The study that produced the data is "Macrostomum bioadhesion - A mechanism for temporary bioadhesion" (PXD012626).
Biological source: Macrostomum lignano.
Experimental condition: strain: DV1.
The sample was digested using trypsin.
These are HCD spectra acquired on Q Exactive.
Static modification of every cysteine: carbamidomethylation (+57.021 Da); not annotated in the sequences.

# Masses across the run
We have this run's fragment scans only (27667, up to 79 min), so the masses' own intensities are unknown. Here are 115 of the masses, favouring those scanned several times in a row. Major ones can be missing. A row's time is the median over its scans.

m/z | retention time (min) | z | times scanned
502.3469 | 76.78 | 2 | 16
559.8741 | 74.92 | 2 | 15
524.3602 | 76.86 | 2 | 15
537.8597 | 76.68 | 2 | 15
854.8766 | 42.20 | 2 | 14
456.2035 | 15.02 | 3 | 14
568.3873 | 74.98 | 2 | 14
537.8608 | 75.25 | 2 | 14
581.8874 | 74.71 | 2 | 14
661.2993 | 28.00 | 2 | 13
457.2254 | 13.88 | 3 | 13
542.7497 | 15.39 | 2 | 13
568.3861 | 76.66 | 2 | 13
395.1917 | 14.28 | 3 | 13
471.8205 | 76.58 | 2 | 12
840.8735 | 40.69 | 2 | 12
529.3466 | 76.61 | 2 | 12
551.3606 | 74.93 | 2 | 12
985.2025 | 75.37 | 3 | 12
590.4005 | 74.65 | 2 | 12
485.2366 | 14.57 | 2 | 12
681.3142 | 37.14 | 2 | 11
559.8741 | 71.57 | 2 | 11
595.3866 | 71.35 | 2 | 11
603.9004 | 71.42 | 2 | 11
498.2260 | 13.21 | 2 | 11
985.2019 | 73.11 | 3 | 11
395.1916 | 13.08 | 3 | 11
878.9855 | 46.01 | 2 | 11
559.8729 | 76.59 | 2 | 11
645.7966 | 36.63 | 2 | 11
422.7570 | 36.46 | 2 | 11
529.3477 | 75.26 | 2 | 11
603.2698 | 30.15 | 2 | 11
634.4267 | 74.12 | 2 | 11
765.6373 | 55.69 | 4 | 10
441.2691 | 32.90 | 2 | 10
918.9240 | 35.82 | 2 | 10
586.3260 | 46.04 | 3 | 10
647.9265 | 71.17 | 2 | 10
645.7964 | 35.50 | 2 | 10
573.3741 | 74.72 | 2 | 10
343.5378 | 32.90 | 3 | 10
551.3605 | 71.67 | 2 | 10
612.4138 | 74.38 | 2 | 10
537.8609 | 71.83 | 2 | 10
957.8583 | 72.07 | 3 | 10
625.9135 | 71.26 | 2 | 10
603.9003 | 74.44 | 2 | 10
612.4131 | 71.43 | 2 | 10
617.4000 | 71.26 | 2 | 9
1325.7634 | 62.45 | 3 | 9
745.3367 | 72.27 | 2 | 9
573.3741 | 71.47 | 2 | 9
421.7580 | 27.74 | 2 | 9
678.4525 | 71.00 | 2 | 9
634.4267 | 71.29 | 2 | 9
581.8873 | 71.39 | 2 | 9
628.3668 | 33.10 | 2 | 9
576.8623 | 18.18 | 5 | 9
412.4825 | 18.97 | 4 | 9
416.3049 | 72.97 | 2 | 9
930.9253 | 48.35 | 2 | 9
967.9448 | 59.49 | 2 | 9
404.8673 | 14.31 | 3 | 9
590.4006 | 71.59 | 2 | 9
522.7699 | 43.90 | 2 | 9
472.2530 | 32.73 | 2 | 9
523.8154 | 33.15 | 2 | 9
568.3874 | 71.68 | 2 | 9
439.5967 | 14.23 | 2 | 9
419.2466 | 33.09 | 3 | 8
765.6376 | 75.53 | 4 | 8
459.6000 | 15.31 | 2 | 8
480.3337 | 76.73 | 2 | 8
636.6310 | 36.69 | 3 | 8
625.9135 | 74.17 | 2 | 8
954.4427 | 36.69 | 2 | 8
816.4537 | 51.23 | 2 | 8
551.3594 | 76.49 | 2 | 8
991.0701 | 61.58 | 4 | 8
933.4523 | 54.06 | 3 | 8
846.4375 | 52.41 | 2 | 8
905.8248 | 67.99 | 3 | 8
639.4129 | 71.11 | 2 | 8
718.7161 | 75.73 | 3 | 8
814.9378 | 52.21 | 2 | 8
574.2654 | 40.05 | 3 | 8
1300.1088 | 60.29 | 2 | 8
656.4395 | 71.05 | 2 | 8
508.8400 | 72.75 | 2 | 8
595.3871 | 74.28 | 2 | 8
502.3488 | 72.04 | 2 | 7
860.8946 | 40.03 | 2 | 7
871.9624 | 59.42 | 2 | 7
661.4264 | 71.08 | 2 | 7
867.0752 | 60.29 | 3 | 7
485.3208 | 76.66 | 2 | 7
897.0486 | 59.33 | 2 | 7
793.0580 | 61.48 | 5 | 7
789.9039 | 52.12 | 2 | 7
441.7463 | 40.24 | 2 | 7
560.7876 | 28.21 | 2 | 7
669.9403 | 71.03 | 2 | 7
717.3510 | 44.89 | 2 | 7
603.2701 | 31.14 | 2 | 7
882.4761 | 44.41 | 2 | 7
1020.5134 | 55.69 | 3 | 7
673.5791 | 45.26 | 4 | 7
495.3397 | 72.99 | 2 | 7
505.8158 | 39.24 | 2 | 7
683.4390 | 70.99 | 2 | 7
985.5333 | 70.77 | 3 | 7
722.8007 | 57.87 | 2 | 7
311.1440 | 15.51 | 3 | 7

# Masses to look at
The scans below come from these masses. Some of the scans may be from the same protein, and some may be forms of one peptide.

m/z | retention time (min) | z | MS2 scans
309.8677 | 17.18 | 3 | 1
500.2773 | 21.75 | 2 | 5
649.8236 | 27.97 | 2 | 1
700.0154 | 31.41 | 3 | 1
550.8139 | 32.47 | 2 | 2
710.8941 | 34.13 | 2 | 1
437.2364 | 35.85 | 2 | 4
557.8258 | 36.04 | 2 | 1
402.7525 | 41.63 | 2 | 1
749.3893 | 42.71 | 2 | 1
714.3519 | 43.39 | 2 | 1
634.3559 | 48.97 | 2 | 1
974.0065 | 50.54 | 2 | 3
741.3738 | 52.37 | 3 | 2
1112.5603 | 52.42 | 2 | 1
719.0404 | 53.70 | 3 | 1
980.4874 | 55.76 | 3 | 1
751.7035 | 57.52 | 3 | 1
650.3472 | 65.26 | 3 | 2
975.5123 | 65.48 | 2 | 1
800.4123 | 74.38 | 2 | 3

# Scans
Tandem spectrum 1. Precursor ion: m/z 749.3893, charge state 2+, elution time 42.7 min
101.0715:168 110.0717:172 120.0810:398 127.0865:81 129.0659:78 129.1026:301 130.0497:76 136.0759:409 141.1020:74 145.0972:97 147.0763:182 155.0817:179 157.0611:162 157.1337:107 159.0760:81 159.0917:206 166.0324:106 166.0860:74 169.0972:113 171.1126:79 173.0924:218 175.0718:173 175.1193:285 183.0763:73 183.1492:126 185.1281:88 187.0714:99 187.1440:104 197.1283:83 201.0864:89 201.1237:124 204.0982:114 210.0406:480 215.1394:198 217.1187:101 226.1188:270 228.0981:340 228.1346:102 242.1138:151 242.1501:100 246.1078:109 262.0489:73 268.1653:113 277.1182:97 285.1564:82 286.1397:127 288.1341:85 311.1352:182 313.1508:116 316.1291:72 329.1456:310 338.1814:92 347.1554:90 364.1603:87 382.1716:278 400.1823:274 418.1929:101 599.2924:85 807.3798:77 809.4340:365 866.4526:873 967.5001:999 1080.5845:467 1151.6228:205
Top hit: SSATALTGPINFYR
Est. probability: 0.99
Other possibilities: -
Source protein: Uncharacterized protein (BOX15_Mlig013242g1, A0A267GKU4)
Fragment assignments: 120.0810 -> imm F, 127.0865 -> internal GP-CO, 136.0759 -> imm Y, 145.0972 -> internal AT-CO, 147.0763 -> a2, 155.0817 -> internal GP, 157.0611 -> b2-H2O, 157.1337 -> internal AL-CO, 159.0760 -> internal SA, 173.0924 -> internal AT, 175.0718 -> b2, 175.1193 -> y1, 185.1281 -> internal AL, 187.1440 -> internal LT-CO, 197.1283 -> internal LT-H2O, 215.1394 -> internal LT, 228.0981 -> b3-H2O, 228.1346 -> internal IN, 246.1078 -> b3, 268.1653 -> internal GPI, 329.1456 -> b4-H2O, 338.1814 -> y2, 347.1554 -> b4, 400.1823 -> b5-H2O, 418.1929 -> b5, 599.2924 -> y4, 809.4340 -> y6, 866.4526 -> y7, 967.5001 -> y8, 1080.5845 -> y9, 1151.6228 -> y10

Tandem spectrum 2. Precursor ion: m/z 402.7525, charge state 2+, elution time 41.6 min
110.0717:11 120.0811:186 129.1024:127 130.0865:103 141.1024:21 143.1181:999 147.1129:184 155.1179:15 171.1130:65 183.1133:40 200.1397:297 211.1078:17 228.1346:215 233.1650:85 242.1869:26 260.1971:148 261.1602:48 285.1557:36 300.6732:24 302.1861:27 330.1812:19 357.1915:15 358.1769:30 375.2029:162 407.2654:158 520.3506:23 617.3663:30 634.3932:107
Top hit: GINIFLK
Est. probability: 0.65
Other possibilities: GLNIFLK (0.20); anything else (0.15)
Source protein: Vta1/callose synthase N-terminal domain-containing protein (BOX15_Mlig013022g2, A0A267FSP7)
Fragment assignments under the best match: 120.0811 -> imm F, 129.1024 -> y1-H2O, 130.0865 -> y1-NH3, 143.1181 -> a2, 147.1129 -> y1, 171.1130 -> b2, 200.1397 -> internal IN-CO, 228.1346 -> internal IN, 233.1650 -> internal IF-CO, 242.1869 -> y2-H2O, 260.1971 -> y2, 261.1602 -> internal IF, 285.1557 -> b3, 375.2029 -> internal NIF, 407.2654 -> y3, 520.3506 -> y4, 617.3663 -> y5-NH3, 634.3932 -> y5

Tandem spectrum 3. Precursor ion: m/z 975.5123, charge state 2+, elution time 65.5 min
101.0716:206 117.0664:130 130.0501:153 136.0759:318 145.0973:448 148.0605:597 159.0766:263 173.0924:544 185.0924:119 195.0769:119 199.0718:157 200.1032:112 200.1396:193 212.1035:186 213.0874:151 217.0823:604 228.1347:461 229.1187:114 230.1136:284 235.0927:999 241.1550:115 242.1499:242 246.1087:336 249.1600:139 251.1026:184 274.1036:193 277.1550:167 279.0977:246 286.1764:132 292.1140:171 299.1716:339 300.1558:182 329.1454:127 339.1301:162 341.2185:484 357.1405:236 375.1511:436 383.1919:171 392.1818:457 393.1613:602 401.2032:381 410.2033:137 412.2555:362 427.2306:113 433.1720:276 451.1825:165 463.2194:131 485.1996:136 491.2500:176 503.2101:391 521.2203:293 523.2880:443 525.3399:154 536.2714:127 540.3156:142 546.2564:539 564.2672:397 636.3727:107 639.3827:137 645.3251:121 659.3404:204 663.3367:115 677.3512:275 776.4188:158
Top hit: TAIDYLVQALNLLQTGSE with an M+1 precursor
Est. probability: 0.65
Other possibilities: TAIDYLVQALN[Deamidated]LLQTGSE (0.30)
Source protein: Vta1/callose synthase N-terminal domain-containing protein (BOX15_Mlig013022g2, A0A267FSP7)
Fragment assignments under the best match: 101.0716 -> imm Q, 130.0501 -> y1-H2O, 136.0759 -> imm Y, 145.0973 -> a2, 148.0605 -> y1, 159.0766 -> internal TG, 173.0924 -> b2, 200.1032 -> internal QA, 200.1396 -> internal VQ-CO, 212.1035 -> internal QT-H2O, 217.0823 -> y2-H2O, 228.1347 -> internal VQ, 229.1187 -> internal ID, 230.1136 -> internal QT, 235.0927 -> y2, 242.1499 -> internal LQ, 246.1087 -> internal TGS, 249.1600 -> internal YL-CO, 251.1026 -> internal DY-CO, 274.1036 -> y3-H2O, 277.1550 -> internal YL, 279.0977 -> internal DY, 286.1764 -> b3, 292.1140 -> y3, 299.1716 -> internal VQA, 300.1558 -> internal AID, 341.2185 -> internal LVQ, 375.1511 -> y4-H2O, 383.1919 -> b4-H2O, 392.1818 -> internal IDY, 393.1613 -> y4, 401.2032 -> b4, 412.2555 -> internal LVQA, 427.2306 -> internal QALN, 463.2194 -> internal AIDY, 491.2500 -> internal DYLV, 503.2101 -> y5-H2O, 521.2203 -> y5, 536.2714 -> a5, 546.2564 -> b5-H2O, 564.2672 -> b5, 659.3404 -> b6-H2O, 677.3512 -> b6, 776.4188 -> b7

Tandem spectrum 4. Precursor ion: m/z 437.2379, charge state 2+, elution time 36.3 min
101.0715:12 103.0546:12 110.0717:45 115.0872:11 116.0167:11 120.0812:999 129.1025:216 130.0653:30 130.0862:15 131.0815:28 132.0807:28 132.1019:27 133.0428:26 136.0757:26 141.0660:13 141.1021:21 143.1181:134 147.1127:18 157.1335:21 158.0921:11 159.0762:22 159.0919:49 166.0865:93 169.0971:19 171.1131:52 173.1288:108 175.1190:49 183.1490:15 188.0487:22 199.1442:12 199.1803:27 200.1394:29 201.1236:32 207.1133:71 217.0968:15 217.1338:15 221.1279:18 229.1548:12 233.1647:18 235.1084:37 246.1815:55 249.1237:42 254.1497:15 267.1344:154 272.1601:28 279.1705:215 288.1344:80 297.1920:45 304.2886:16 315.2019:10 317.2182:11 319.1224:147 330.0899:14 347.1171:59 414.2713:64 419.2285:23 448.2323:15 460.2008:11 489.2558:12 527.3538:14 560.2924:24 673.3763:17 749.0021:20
Top hit: none found

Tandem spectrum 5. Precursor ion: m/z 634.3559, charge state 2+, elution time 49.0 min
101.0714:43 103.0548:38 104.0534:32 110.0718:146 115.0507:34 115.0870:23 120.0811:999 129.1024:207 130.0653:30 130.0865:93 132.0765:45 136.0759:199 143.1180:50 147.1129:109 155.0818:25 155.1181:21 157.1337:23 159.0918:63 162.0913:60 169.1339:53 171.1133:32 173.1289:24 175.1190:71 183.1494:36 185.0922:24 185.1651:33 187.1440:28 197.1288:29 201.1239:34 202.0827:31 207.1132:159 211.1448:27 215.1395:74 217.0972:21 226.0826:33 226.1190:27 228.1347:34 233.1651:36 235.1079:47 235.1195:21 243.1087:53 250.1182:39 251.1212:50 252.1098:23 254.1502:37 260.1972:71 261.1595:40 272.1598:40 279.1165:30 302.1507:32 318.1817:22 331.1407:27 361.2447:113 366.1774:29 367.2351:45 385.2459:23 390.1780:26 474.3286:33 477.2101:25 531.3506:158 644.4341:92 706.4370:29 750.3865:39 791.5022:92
Top hit: FSNQFLGLTLK
Est. probability: 0.99
Other possibilities: -
Source protein: Cell division cycle protein 123 homolog (A0A1I8HC33)
Fragment assignments: 101.0714 -> imm Q, 120.0811 -> imm F, 129.1024 -> y1-H2O, 130.0865 -> y1-NH3, 143.1180 -> internal LG-CO, 147.1129 -> y1, 171.1133 -> internal LG, 187.1440 -> internal LT-CO, 197.1288 -> internal LT-H2O, 202.0827 -> internal SN, 207.1132 -> a2, 215.1395 -> internal LT, 217.0972 -> b2-H2O, 233.1651 -> internal FL-CO, 235.1079 -> b2, 243.1087 -> internal NQ, 254.1502 -> internal GLT-H2O, 260.1972 -> y2, 261.1595 -> internal FL, 272.1598 -> internal GLT, 318.1817 -> internal FLG, 331.1407 -> b3-H2O, 361.2447 -> y3, 385.2459 -> internal LGLT, 390.1780 -> internal NQF, 474.3286 -> y4, 477.2101 -> b4, 531.3506 -> y5, 644.4341 -> y6, 791.5022 -> y7

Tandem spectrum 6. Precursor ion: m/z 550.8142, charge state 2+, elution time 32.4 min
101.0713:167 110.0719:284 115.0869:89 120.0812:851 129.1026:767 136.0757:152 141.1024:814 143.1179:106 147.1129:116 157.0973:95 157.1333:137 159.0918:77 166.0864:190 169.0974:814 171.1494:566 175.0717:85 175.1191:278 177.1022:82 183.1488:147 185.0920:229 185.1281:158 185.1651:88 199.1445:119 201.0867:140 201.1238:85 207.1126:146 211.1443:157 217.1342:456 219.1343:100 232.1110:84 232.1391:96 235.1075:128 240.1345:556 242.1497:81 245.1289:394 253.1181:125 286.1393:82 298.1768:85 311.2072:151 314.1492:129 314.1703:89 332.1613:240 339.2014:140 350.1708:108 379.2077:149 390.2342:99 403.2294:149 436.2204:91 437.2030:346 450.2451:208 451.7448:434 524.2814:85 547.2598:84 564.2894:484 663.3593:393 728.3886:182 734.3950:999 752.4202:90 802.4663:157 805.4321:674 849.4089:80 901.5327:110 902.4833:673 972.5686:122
Top hit: VVPAAVNAFGR
Est. probability: 0.99
Other possibilities: -
Source protein: Uncharacterized protein (BOX15_Mlig004297g2, A0A267H3Q9)
Fragment assignments: 120.0812 -> imm F, 171.1494 -> a2, 175.1191 -> y1, 199.1445 -> b2, 232.1391 -> y2, 240.1345 -> internal PAA, 242.1497 -> internal AAV, 339.2014 -> internal VPAA, 379.2077 -> y3, 450.2451 -> y4, 451.7448 -> y9 2+, 524.2814 -> internal PAAVNA, 547.2598 -> y5-NH3, 564.2894 -> y5, 663.3593 -> y6, 734.3950 -> y7, 805.4321 -> y8, 902.4833 -> y9

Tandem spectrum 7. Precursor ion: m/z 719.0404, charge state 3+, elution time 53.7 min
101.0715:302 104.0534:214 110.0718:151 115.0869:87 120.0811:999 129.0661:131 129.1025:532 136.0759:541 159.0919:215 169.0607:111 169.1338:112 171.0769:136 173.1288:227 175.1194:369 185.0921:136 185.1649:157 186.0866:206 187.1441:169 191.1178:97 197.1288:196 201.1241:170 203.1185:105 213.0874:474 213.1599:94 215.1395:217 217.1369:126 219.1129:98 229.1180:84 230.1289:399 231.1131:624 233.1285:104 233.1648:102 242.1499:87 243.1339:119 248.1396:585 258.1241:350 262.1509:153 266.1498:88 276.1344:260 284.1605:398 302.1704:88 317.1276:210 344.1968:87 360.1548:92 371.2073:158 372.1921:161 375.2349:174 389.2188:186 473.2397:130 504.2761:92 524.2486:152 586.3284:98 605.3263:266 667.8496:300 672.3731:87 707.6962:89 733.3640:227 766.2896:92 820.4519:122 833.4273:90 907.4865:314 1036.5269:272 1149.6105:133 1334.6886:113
Top hit: QFLTSLMGQLESSKTELSR
Est. probability: 0.99
Other possibilities: -
Source protein: Vta1/callose synthase N-terminal domain-containing protein (BOX15_Mlig013022g2, A0A267FSP7)
Fragment assignments: 101.0715 -> a1, 104.0534 -> imm M, 120.0811 -> imm F, 173.1288 -> internal SL-CO, 175.1194 -> y1, 186.0866 -> internal GQ, 187.1441 -> internal LT-CO, 197.1288 -> internal LT-H2O, 201.1241 -> internal SL, 215.1395 -> internal LT, 242.1499 -> internal QL, 243.1339 -> internal LE, 248.1396 -> a2, 258.1241 -> b2-H2O, 262.1509 -> y2, 276.1344 -> b2, 284.1605 -> internal LTS-H2O, 302.1704 -> internal LTS, 317.1276 -> internal MGQ, 371.2073 -> b3-H2O, 372.1921 -> b3-NH3, 375.2349 -> y3, 389.2188 -> b3, 473.2397 -> b4-NH3, 504.2761 -> y4, 605.3263 -> y5, 667.8496 -> y12 2+, 672.3731 -> b6-H2O, 733.3640 -> y13 2+, 820.4519 -> y7, 833.4273 -> y15 2+, 907.4865 -> y8, 1036.5269 -> y9, 1149.6105 -> y10, 1334.6886 -> y12

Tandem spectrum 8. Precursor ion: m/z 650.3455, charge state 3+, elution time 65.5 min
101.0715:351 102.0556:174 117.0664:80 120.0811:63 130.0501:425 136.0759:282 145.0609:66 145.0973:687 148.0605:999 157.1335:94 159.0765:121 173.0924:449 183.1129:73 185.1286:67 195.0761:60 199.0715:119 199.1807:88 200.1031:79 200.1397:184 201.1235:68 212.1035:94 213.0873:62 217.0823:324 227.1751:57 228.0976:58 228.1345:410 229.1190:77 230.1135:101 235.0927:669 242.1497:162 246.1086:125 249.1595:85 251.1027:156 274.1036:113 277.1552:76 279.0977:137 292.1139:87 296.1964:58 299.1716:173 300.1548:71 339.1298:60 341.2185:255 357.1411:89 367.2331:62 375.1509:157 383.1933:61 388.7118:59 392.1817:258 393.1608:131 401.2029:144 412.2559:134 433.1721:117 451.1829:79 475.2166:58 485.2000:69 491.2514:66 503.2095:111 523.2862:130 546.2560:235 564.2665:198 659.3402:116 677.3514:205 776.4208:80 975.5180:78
Top hit: TAIDYLVQALNLLQTGSE
Est. probability: 0.99
Other possibilities: -
Source protein: Vta1/callose synthase N-terminal domain-containing protein (BOX15_Mlig013022g2, A0A267FSP7)
Fragment assignments: 101.0715 -> imm Q, 102.0556 -> imm E, 117.0664 -> internal GS-CO, 130.0501 -> y1-H2O, 136.0759 -> imm Y, 145.0609 -> internal GS, 145.0973 -> a2, 148.0605 -> y1, 157.1335 -> internal AI-CO, 159.0765 -> internal TG, 173.0924 -> b2, 185.1286 -> internal AI, 199.1807 -> internal LL-CO, 200.1031 -> internal QA, 200.1397 -> internal VQ-CO, 201.1235 -> internal ID-CO, 212.1035 -> internal QT-H2O, 217.0823 -> y2-H2O, 227.1751 -> internal LL, 228.0976 -> internal TGS-H2O, 228.1345 -> internal VQ, 229.1190 -> internal ID, 230.1135 -> internal QT, 235.0927 -> y2, 242.1497 -> internal LQ, 246.1086 -> internal TGS, 249.1595 -> internal YL-CO, 251.1027 -> internal DY-CO, 274.1036 -> y3-H2O, 277.1552 -> internal YL, 279.0977 -> internal DY, 292.1139 -> y3, 299.1716 -> internal VQA, 300.1548 -> internal AID, 341.2185 -> internal LVQ, 375.1509 -> y4-H2O, 383.1933 -> b4-H2O, 392.1817 -> internal IDY, 393.1608 -> y4, 401.2029 -> b4, 412.2559 -> internal LVQA, 491.2514 -> internal DYLV, 503.2095 -> y5-H2O, 546.2560 -> b5-H2O, 564.2665 -> b5, 659.3402 -> b6-H2O, 677.3514 -> b6, 776.4208 -> b7, 975.5180 -> b9

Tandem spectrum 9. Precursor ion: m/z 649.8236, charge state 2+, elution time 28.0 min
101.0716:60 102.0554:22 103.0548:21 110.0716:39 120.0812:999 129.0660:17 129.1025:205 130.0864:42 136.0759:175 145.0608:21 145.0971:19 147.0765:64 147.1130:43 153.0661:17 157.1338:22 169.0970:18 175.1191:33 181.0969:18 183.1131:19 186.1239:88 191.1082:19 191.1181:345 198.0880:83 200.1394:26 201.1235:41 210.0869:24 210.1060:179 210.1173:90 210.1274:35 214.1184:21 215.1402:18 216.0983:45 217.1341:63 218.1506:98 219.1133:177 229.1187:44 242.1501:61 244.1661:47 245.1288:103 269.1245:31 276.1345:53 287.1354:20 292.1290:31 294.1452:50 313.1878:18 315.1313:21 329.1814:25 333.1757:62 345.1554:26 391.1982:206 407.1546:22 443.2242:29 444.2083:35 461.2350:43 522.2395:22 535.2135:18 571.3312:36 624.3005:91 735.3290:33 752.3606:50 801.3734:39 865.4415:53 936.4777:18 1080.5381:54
Top hit: FAGSALQYQDAK
Est. probability: 0.99
Other possibilities: -
Source protein: Vta1/callose synthase N-terminal domain-containing protein (BOX15_Mlig013022g2, A0A267FSP7)
Fragment assignments: 101.0716 -> imm Q, 120.0812 -> imm F, 129.0660 -> internal AG, 129.1025 -> y1-H2O, 130.0864 -> y1-NH3, 136.0759 -> imm Y, 145.0608 -> internal GS, 147.1130 -> y1, 191.1181 -> a2, 198.0880 -> internal AGS-H2O, 200.1394 -> y2-H2O, 201.1235 -> y2-NH3, 216.0983 -> internal AGS, 218.1506 -> y2, 219.1133 -> b2, 242.1501 -> internal LQ, 276.1345 -> b3, 287.1354 -> internal AGSA, 292.1290 -> internal QY, 313.1878 -> internal ALQ, 315.1313 -> internal QDA, 329.1814 -> internal GSAL, 333.1757 -> y3, 345.1554 -> b4-H2O, 407.1546 -> internal YQD, 443.2242 -> y4-H2O, 444.2083 -> y4-NH3, 461.2350 -> y4, 535.2135 -> internal QYQD, 624.3005 -> y5, 735.3290 -> y6-NH3, 752.3606 -> y6, 865.4415 -> y7, 936.4777 -> y8, 1080.5381 -> y10

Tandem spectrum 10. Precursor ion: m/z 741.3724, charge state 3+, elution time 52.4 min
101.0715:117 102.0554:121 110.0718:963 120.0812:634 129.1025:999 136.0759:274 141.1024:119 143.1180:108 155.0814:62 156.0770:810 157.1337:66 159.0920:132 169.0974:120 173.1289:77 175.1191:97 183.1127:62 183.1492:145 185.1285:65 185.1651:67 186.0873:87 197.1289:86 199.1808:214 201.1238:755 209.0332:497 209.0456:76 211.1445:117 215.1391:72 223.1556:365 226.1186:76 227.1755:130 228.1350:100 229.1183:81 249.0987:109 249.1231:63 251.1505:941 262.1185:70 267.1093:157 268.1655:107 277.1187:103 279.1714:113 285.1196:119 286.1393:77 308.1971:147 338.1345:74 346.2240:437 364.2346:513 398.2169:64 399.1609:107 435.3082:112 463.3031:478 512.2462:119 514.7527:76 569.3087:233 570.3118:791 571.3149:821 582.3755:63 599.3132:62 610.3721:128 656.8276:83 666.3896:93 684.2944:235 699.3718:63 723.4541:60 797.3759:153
Top hit: DIKDGVREDVGQLLGDLNEH
Est. probability: 0.90
Other possibilities: -
Source protein: Uncharacterized protein (BOX15_Mlig013242g1, A0A267GKU4)
Fragment assignments: 101.0715 -> imm Q, 102.0554 -> imm E, 110.0718 -> imm H, 156.0770 -> y1, 201.1238 -> a2, 229.1183 -> b2, 267.1093 -> y2-H2O, 285.1196 -> y2, 286.1393 -> internal LGD, 399.1609 -> y3, 512.2462 -> y4, 514.7527 -> b9 2+, 656.8276 -> b12 2+, 684.2944 -> y6, 797.3759 -> y7

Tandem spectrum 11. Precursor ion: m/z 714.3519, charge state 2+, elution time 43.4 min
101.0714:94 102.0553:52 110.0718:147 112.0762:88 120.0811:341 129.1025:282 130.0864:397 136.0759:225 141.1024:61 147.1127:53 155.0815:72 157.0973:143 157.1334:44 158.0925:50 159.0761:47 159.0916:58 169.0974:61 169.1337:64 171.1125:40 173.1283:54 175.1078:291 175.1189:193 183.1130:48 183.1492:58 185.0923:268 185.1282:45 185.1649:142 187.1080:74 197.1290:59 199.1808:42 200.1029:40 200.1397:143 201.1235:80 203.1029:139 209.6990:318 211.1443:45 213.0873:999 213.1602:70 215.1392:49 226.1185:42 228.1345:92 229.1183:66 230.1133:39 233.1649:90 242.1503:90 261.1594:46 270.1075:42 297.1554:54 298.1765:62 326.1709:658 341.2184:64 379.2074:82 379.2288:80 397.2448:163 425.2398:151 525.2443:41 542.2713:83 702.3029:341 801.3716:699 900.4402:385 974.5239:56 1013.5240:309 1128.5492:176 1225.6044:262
Top hit: TTPDLVVCYGFR
Est. probability: 0.99
Other possibilities: -
Source protein: Small ribosomal subunit protein eS24 (A0A1I8GRZ2)
Fragment assignments: 120.0811 -> imm F, 136.0759 -> imm Y, 158.0925 -> y1-NH3, 175.1078 -> a2, 175.1189 -> y1, 185.0923 -> b2-H2O, 185.1649 -> internal LV-CO, 201.1235 -> internal DL-CO, 203.1029 -> b2, 213.0873 -> internal PD, 213.1602 -> internal LV, 229.1183 -> internal DL, 326.1709 -> internal PDL, 379.2074 -> y3, 425.2398 -> internal PDLV, 525.2443 -> y4-NH3, 542.2713 -> y4, 702.3029 -> y5, 801.3716 -> y6, 900.4402 -> y7, 1013.5240 -> y8, 1128.5492 -> y9, 1225.6044 -> y10

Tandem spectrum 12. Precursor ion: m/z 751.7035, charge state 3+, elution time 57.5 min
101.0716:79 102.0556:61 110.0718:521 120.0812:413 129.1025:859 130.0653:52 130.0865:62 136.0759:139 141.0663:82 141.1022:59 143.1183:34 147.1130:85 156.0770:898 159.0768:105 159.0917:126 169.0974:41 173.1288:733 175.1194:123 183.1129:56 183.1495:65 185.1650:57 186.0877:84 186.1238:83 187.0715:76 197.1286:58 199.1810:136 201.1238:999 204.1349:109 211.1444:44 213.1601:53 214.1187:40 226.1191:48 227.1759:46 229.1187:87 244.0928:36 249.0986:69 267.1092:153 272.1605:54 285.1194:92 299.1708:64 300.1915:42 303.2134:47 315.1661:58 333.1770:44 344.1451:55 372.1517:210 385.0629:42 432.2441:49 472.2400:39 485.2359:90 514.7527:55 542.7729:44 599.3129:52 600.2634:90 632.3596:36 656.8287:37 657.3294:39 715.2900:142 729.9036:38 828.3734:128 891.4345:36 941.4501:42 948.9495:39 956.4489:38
Top hit: DIKDGVREDVGQLLDDLSEH
Est. probability: 0.99
Other possibilities: -
Source protein: a variant or close relative of Uncharacterized protein (BOX15_Mlig013242g1, A0A267GKU4)
Fragment assignments: 101.0716 -> imm Q, 102.0556 -> imm E, 110.0718 -> imm H, 156.0770 -> y1, 186.0877 -> internal GQ, 199.1810 -> internal LL-CO, 201.1238 -> a2, 227.1759 -> internal LL, 229.1187 -> b2, 267.1092 -> y2-H2O, 285.1194 -> y2, 299.1708 -> internal GQL, 344.1451 -> internal EDV, 372.1517 -> y3, 472.2400 -> b4, 485.2359 -> y4, 514.7527 -> b9 2+, 600.2634 -> y5, 656.8287 -> b12 2+, 657.3294 -> b12 2+ 13C, 715.2900 -> y6, 828.3734 -> y7, 891.4345 -> y16 2+, 941.4501 -> y8, 948.9495 -> y17 2+
Apparently also in the isolation window: SLASSEAQVAHLNSLLSLVEGK [z=3] - 147.1130 -> y1, 204.1349 -> y2, 272.1605 -> b3, 333.1770 -> y3, 432.2441 -> y4, 632.3596 -> y6

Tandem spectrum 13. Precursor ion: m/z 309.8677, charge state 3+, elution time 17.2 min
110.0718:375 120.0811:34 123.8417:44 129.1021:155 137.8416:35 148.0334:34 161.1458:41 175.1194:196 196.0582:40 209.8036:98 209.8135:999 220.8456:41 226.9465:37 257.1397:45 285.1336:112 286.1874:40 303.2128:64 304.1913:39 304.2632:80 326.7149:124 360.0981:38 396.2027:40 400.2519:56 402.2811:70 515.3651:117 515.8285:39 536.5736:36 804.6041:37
Top hit: KFHLVKR
Est. probability: 0.99
Other possibilities: -
Source protein: Small ribosomal subunit protein eS24 (A0A1I8GRZ2)
Fragment assignments: 110.0718 -> imm H, 120.0811 -> imm F, 175.1194 -> y1, 286.1874 -> y2-NH3, 303.2128 -> y2, 304.1913 -> prec-NH3 3+, 326.7149 -> y5 2+, 396.2027 -> b3-NH3, 400.2519 -> y6 2+, 402.2811 -> y3, 515.3651 -> y4

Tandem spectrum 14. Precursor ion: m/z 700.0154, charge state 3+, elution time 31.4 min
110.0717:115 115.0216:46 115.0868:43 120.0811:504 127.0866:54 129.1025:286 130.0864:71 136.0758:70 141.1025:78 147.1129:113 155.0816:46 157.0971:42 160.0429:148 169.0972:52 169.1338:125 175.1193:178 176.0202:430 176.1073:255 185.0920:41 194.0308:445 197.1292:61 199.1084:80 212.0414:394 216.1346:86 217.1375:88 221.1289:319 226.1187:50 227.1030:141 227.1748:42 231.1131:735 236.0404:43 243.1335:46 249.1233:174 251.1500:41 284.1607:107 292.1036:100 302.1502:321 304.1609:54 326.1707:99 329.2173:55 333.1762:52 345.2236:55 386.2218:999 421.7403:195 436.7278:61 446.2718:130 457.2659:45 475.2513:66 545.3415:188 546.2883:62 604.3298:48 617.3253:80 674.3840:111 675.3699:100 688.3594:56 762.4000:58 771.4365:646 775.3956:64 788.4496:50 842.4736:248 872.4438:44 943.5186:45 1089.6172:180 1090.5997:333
Top hit: unknown

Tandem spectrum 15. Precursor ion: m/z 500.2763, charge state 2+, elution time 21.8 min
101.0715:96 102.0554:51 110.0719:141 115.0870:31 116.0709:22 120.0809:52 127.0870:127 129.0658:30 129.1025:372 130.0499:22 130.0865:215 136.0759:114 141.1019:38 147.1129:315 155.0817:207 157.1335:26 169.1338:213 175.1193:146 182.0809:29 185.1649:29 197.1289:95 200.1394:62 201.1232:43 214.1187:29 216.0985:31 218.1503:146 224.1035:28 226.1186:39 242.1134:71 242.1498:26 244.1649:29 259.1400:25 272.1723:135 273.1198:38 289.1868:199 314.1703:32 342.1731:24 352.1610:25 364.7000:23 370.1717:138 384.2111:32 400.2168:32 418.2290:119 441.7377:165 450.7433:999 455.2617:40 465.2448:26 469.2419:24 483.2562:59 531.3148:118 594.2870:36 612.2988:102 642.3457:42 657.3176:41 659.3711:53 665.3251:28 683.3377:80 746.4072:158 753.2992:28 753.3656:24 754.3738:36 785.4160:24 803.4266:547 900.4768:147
Top hit: VPGSQLEAAK
Est. probability: 0.99
Other possibilities: -
Source protein: SAP domain-containing protein (BOX15_Mlig028586g1, A0A267FDZ8)
Fragment assignments: 101.0715 -> imm Q, 102.0554 -> imm E, 127.0870 -> internal PG-CO, 129.1025 -> y1-H2O, 130.0865 -> y1-NH3, 147.1129 -> y1, 155.0817 -> internal PG, 169.1338 -> a2, 197.1289 -> b2, 200.1394 -> y2-H2O, 201.1232 -> y2-NH3, 216.0985 -> internal SQ, 218.1503 -> y2, 224.1035 -> internal PGS-H2O, 242.1134 -> internal PGS, 242.1498 -> internal QL, 273.1198 -> internal GSQ, 289.1868 -> y3, 314.1703 -> internal LEA, 364.7000 -> y7-H2O 2+, 370.1717 -> internal PGSQ, 400.2168 -> y4-H2O, 418.2290 -> y4, 441.7377 -> y9-H2O 2+, 450.7433 -> y9 2+, 469.2419 -> b5, 483.2562 -> internal PGSQL, 531.3148 -> y5, 612.2988 -> internal PGSQLE, 642.3457 -> y6-NH3, 659.3711 -> y6, 746.4072 -> y7, 785.4160 -> y8-H2O, 803.4266 -> y8, 900.4768 -> y9

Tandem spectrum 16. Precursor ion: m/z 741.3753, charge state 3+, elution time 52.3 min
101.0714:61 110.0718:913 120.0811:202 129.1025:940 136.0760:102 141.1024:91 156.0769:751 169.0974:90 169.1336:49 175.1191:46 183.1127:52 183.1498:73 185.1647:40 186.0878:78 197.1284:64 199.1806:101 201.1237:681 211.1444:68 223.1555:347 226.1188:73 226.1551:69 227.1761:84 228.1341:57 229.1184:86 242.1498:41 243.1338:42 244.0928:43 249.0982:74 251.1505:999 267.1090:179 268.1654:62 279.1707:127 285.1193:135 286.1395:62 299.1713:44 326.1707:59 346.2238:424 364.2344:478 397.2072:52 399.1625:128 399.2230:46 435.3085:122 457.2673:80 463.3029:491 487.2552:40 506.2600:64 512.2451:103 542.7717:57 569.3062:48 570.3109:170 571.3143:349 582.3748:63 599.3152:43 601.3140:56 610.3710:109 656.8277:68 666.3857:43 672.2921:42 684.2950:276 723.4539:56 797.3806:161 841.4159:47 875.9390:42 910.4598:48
Same precursor as scan 10 and at about the same time. Recurring here: scan 10's b2, b12 2+, y1, y2, y3, y4, y6 and y7.
Top hit: DIKDGVREDVGQLLGDLNEH
Est. probability: 0.90
Other possibilities: -
Source protein: Uncharacterized protein (BOX15_Mlig013242g1, A0A267GKU4)
Fragment assignments: 101.0714 -> imm Q, 110.0718 -> imm H, 156.0769 -> y1, 201.1237 -> a2, 229.1184 -> b2, 267.1090 -> y2-H2O, 285.1193 -> y2, 286.1395 -> internal LGD, 299.1713 -> internal GQL, 399.1625 -> y3, 399.2230 -> internal LLGD, 512.2451 -> y4, 656.8277 -> b12 2+, 684.2950 -> y6, 797.3806 -> y7, 875.9390 -> y16 2+, 910.4598 -> y8

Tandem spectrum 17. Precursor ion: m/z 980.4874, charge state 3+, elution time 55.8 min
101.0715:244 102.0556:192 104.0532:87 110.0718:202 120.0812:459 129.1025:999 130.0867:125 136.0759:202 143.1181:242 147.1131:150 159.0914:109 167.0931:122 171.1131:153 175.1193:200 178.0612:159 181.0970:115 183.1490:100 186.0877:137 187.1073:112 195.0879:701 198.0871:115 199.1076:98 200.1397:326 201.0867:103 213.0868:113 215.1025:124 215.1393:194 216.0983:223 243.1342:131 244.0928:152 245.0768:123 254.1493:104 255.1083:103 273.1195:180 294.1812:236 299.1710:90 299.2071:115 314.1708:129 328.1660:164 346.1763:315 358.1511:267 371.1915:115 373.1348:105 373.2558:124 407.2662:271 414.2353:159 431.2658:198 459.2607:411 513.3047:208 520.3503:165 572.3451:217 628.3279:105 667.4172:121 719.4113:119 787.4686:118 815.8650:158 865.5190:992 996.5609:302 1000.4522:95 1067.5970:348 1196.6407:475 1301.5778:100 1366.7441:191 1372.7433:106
Top hit: none found

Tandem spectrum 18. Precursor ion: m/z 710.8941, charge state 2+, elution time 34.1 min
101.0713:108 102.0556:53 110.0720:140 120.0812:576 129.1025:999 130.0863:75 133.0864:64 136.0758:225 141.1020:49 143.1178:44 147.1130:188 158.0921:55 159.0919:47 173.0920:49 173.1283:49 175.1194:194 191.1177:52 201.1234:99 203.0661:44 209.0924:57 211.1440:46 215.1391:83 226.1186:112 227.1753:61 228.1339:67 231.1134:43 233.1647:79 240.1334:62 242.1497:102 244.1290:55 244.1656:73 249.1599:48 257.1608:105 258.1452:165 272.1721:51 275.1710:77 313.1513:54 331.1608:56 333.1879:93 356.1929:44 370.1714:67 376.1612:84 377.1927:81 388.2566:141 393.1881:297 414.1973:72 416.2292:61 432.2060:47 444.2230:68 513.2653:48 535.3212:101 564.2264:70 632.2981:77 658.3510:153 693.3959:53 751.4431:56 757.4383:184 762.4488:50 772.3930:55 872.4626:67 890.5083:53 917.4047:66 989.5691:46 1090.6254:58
Top hit: SDKTVQNLFLQK
Est. probability: 0.99
Other possibilities: -
Source protein: Uncharacterized protein (BOX15_Mlig032318g1, A0A267EIS8)
Fragment assignments: 101.0713 -> imm Q, 120.0812 -> imm F, 129.1025 -> y1-H2O, 130.0863 -> y1-NH3, 147.1130 -> y1, 203.0661 -> b2, 257.1608 -> y2-H2O, 258.1452 -> y2-NH3, 275.1710 -> y2, 313.1513 -> b3-H2O, 331.1608 -> b3, 356.1929 -> internal QNL, 388.2566 -> y3, 414.1973 -> b4-H2O, 432.2060 -> b4, 513.2653 -> b5-H2O, 535.3212 -> y4, 762.4488 -> y6, 890.5083 -> y7, 989.5691 -> y8, 1090.6254 -> y9

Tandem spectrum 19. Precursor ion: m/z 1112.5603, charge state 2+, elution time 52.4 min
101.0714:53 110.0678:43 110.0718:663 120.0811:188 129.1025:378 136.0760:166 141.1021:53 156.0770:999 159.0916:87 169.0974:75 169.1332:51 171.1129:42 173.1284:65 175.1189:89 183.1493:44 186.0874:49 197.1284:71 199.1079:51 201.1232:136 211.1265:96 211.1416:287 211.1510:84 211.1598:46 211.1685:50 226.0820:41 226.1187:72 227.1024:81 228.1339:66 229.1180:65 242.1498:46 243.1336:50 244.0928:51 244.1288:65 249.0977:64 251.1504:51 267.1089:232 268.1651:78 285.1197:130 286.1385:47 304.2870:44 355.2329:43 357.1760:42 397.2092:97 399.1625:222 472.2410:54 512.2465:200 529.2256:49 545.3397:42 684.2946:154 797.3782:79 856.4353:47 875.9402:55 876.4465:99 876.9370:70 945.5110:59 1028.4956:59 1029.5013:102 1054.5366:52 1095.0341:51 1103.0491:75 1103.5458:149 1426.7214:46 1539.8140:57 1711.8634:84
Top hit: DIKDGVREDVGQ[Deamidated]LLGDLNEH with an M+1 precursor
Est. probability: 0.60
Other possibilities: DIKDGVREDVGQLLGDLNEH with an M+2 precursor (0.30)
Source protein: Uncharacterized protein (BOX15_Mlig013242g1, A0A267GKU4)
Fragment assignments under the best match: 110.0718 -> imm H, 156.0770 -> y1, 171.1129 -> internal LG, 201.1232 -> a2, 226.0820 -> internal NE-H2O, 228.1339 -> internal LN, 229.1180 -> b2, 243.1336 -> internal Q[Deamidated]L, 244.0928 -> internal NE, 244.1288 -> internal KD, 267.1089 -> y2-H2O, 285.1197 -> y2, 286.1385 -> internal VGQ[Deamidated], 357.1760 -> internal LNE, 399.1625 -> y3, 472.2410 -> b4, 512.2465 -> y4, 684.2946 -> y6, 797.3782 -> y7, 856.4353 -> b16 2+, 1028.4956 -> b9, 1029.5013 -> b9 13C, 1054.5366 -> y19 2+, 1103.0491 -> prec-H2O 2+, 1103.5458 -> prec-NH3 2+, 1426.7214 -> b13, 1539.8140 -> b14, 1711.8634 -> b16

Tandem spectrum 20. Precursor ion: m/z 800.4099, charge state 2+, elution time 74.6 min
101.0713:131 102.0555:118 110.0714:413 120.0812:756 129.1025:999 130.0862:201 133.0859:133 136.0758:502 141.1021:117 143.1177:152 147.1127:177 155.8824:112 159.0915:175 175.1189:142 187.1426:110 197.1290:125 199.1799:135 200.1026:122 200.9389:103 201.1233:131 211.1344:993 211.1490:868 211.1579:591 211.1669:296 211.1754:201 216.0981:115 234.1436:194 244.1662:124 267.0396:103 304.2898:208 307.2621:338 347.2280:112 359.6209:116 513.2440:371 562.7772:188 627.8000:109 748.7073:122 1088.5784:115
Top hit: no peptide assigned

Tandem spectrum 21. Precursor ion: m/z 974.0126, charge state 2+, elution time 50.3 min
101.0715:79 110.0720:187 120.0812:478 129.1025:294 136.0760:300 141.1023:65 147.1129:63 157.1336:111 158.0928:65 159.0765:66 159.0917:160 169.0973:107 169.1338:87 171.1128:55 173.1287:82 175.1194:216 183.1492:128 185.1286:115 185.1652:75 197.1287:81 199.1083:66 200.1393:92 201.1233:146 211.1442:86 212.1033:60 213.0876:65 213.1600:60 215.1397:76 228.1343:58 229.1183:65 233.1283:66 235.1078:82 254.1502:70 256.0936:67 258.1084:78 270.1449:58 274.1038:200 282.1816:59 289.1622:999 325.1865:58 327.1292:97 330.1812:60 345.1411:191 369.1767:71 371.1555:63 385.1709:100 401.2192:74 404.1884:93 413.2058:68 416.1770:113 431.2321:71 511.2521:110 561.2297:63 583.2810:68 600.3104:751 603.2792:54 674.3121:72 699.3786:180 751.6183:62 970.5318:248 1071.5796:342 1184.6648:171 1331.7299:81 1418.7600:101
Top hit: LASDAASFITGTIVPVDGGR
Est. probability: 0.99
Other possibilities: -
Source protein: Uncharacterized protein (BOX15_Mlig004297g2, A0A267H3Q9)
Fragment assignments: 120.0812 -> imm F, 157.1336 -> a2, 158.0928 -> y1-NH3, 159.0765 -> internal AS, 169.1338 -> internal VP-CO, 175.1194 -> y1, 185.1286 -> b2, 185.1652 -> internal IV-CO, 197.1287 -> internal VP, 213.1600 -> internal IV, 215.1397 -> internal IT, 235.1078 -> internal SF, 254.1502 -> b3-H2O, 256.0936 -> internal ASD-H2O, 258.1084 -> internal DAA, 274.1038 -> internal ASD, 289.1622 -> y3, 345.1411 -> internal ASDA, 369.1767 -> b4-H2O, 404.1884 -> y4, 511.2521 -> b6-H2O, 583.2810 -> y6-NH3, 600.3104 -> y6, 699.3786 -> y7, 970.5318 -> y10, 1071.5796 -> y11, 1184.6648 -> y12, 1331.7299 -> y13, 1418.7600 -> y14

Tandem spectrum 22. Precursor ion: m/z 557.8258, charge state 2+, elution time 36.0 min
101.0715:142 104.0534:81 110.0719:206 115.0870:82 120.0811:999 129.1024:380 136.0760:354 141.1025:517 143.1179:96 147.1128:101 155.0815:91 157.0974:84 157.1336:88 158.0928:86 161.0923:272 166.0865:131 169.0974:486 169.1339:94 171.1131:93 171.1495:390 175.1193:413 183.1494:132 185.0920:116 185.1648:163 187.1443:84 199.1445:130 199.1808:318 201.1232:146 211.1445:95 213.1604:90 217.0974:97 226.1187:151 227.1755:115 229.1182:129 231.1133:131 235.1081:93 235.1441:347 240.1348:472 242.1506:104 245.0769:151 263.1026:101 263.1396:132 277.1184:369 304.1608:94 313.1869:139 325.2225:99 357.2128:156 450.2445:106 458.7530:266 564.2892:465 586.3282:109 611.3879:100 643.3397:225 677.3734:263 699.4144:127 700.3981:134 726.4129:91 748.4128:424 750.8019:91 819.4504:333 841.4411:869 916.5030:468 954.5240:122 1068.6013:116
Top hit: VVPAAINAFGR
Est. probability: 0.90
Other possibilities: -
Source protein: a variant or close relative of Uncharacterized protein (BOX15_Mlig004297g2, A0A267H3Q9)
Fragment assignments: 120.0811 -> imm F, 158.0928 -> y1-NH3, 171.1495 -> a2, 175.1193 -> y1, 199.1445 -> b2, 240.1348 -> internal PAA, 450.2445 -> y4, 458.7530 -> y9 2+, 564.2892 -> y5, 677.3734 -> y6, 748.4128 -> y7, 819.4504 -> y8, 916.5030 -> y9

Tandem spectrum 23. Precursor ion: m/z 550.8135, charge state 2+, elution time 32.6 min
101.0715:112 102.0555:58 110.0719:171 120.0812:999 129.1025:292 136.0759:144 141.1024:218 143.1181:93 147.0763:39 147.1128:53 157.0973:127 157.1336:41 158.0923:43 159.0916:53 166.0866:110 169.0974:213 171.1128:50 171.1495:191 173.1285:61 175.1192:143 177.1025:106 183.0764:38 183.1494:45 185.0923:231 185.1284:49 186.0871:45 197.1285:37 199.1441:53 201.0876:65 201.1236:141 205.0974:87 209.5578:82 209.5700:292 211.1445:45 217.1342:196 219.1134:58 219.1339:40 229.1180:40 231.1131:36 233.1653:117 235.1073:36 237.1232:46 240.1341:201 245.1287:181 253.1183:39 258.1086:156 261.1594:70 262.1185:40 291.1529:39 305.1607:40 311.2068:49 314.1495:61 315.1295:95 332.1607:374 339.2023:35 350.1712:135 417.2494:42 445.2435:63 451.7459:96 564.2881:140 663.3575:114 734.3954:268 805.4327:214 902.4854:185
The same precursor as scan 6 and at about the same time. Recurring here: that scan's b2, y1, y5, y6, y7, y8, y9 and y9 2+.
Top hit: VVPAAVNAFGR
Est. probability: 0.99
Other possibilities: -
Source protein: Uncharacterized protein (BOX15_Mlig004297g2, A0A267H3Q9)
Fragment assignments: 120.0812 -> imm F, 158.0923 -> y1-NH3, 171.1495 -> a2, 175.1192 -> y1, 199.1441 -> b2, 240.1341 -> internal PAA, 339.2023 -> internal VPAA, 451.7459 -> y9 2+, 564.2881 -> y5, 663.3575 -> y6, 734.3954 -> y7, 805.4327 -> y8, 902.4854 -> y9

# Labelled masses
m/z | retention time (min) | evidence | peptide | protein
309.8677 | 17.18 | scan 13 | KFHLVKR | Small ribosomal subunit protein eS24 (A0A1I8GRZ2)
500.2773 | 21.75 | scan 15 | VPGSQLEAAK | SAP domain-containing protein (A0A267FDZ8)
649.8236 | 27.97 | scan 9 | FAGSALQYQDAK | Vta1/callose synthase N-terminal domain-containing protein (A0A267FSP7)
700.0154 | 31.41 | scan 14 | no label | -
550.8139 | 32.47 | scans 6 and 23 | VVPAAVNAFGR | Uncharacterized protein (A0A267H3Q9)
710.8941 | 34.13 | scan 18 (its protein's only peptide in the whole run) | SDKTVQNLFLQK | Uncharacterized protein (A0A267EIS8) (rests on one peptide)
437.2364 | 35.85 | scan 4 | no label | -
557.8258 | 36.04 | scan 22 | VVPAAINAFGR | a variant or close relative of Uncharacterized protein (A0A267H3Q9)
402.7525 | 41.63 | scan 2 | GINIFLK (I or L uncertain) | Vta1/callose synthase N-terminal domain-containing protein (A0A267FSP7)
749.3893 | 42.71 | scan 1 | SSATALTGPINFYR | Uncharacterized protein (A0A267GKU4)
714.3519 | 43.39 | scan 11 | TTPDLVVCYGFR | Small ribosomal subunit protein eS24 (A0A1I8GRZ2)
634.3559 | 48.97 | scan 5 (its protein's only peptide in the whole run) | FSNQFLGLTLK | Cell division cycle protein 123 homolog (A0A1I8HC33) (rests on one peptide)
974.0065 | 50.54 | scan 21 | LASDAASFITGTIVPVDGGR | Uncharacterized protein (A0A267H3Q9)
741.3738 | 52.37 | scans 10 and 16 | DIKDGVREDVGQLLGDLNEH | Uncharacterized protein (A0A267GKU4)
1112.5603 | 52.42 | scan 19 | DIKDGVREDVGQ[Deamidated]LLGDLNEH with an M+1 precursor (uncertain) | Uncharacterized protein (A0A267GKU4)
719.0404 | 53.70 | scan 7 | QFLTSLMGQLESSKTELSR | Vta1/callose synthase N-terminal domain-containing protein (A0A267FSP7)
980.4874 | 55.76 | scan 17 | no label | -
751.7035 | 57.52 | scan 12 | DIKDGVREDVGQLLDDLSEH | a variant or close relative of Uncharacterized protein (A0A267GKU4)
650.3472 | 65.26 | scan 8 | TAIDYLVQALNLLQTGSE | Vta1/callose synthase N-terminal domain-containing protein (A0A267FSP7)
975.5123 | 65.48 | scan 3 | TAIDYLVQALNLLQTGSE with an M+1 precursor (uncertain) | Vta1/callose synthase N-terminal domain-containing protein (A0A267FSP7)
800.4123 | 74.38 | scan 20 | no label | -

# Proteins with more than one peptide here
- Scans 1, 10, 12, 16 and 19: 3 peptides of Uncharacterized protein (BOX15_Mlig013242g1, A0A267GKU4) or of its close relatives.
- Scans 2, 3, 7, 8 and 9: 4 peptides of Vta1/callose synthase N-terminal domain-containing protein (BOX15_Mlig013022g2, A0A267FSP7). These scans cover residues 11-17, 53-71 and 268-297 of its 297 residues.
- Scans 6, 21, 22 and 23: 3 peptides of Uncharacterized protein (BOX15_Mlig004297g2, A0A267H3Q9) or of its close relatives.
- Scans 11 and 13: 2 peptides of Small ribosomal subunit protein eS24 (A0A1I8GRZ2). These scans cover residues 49-60 and 83-89 of its 199 residues.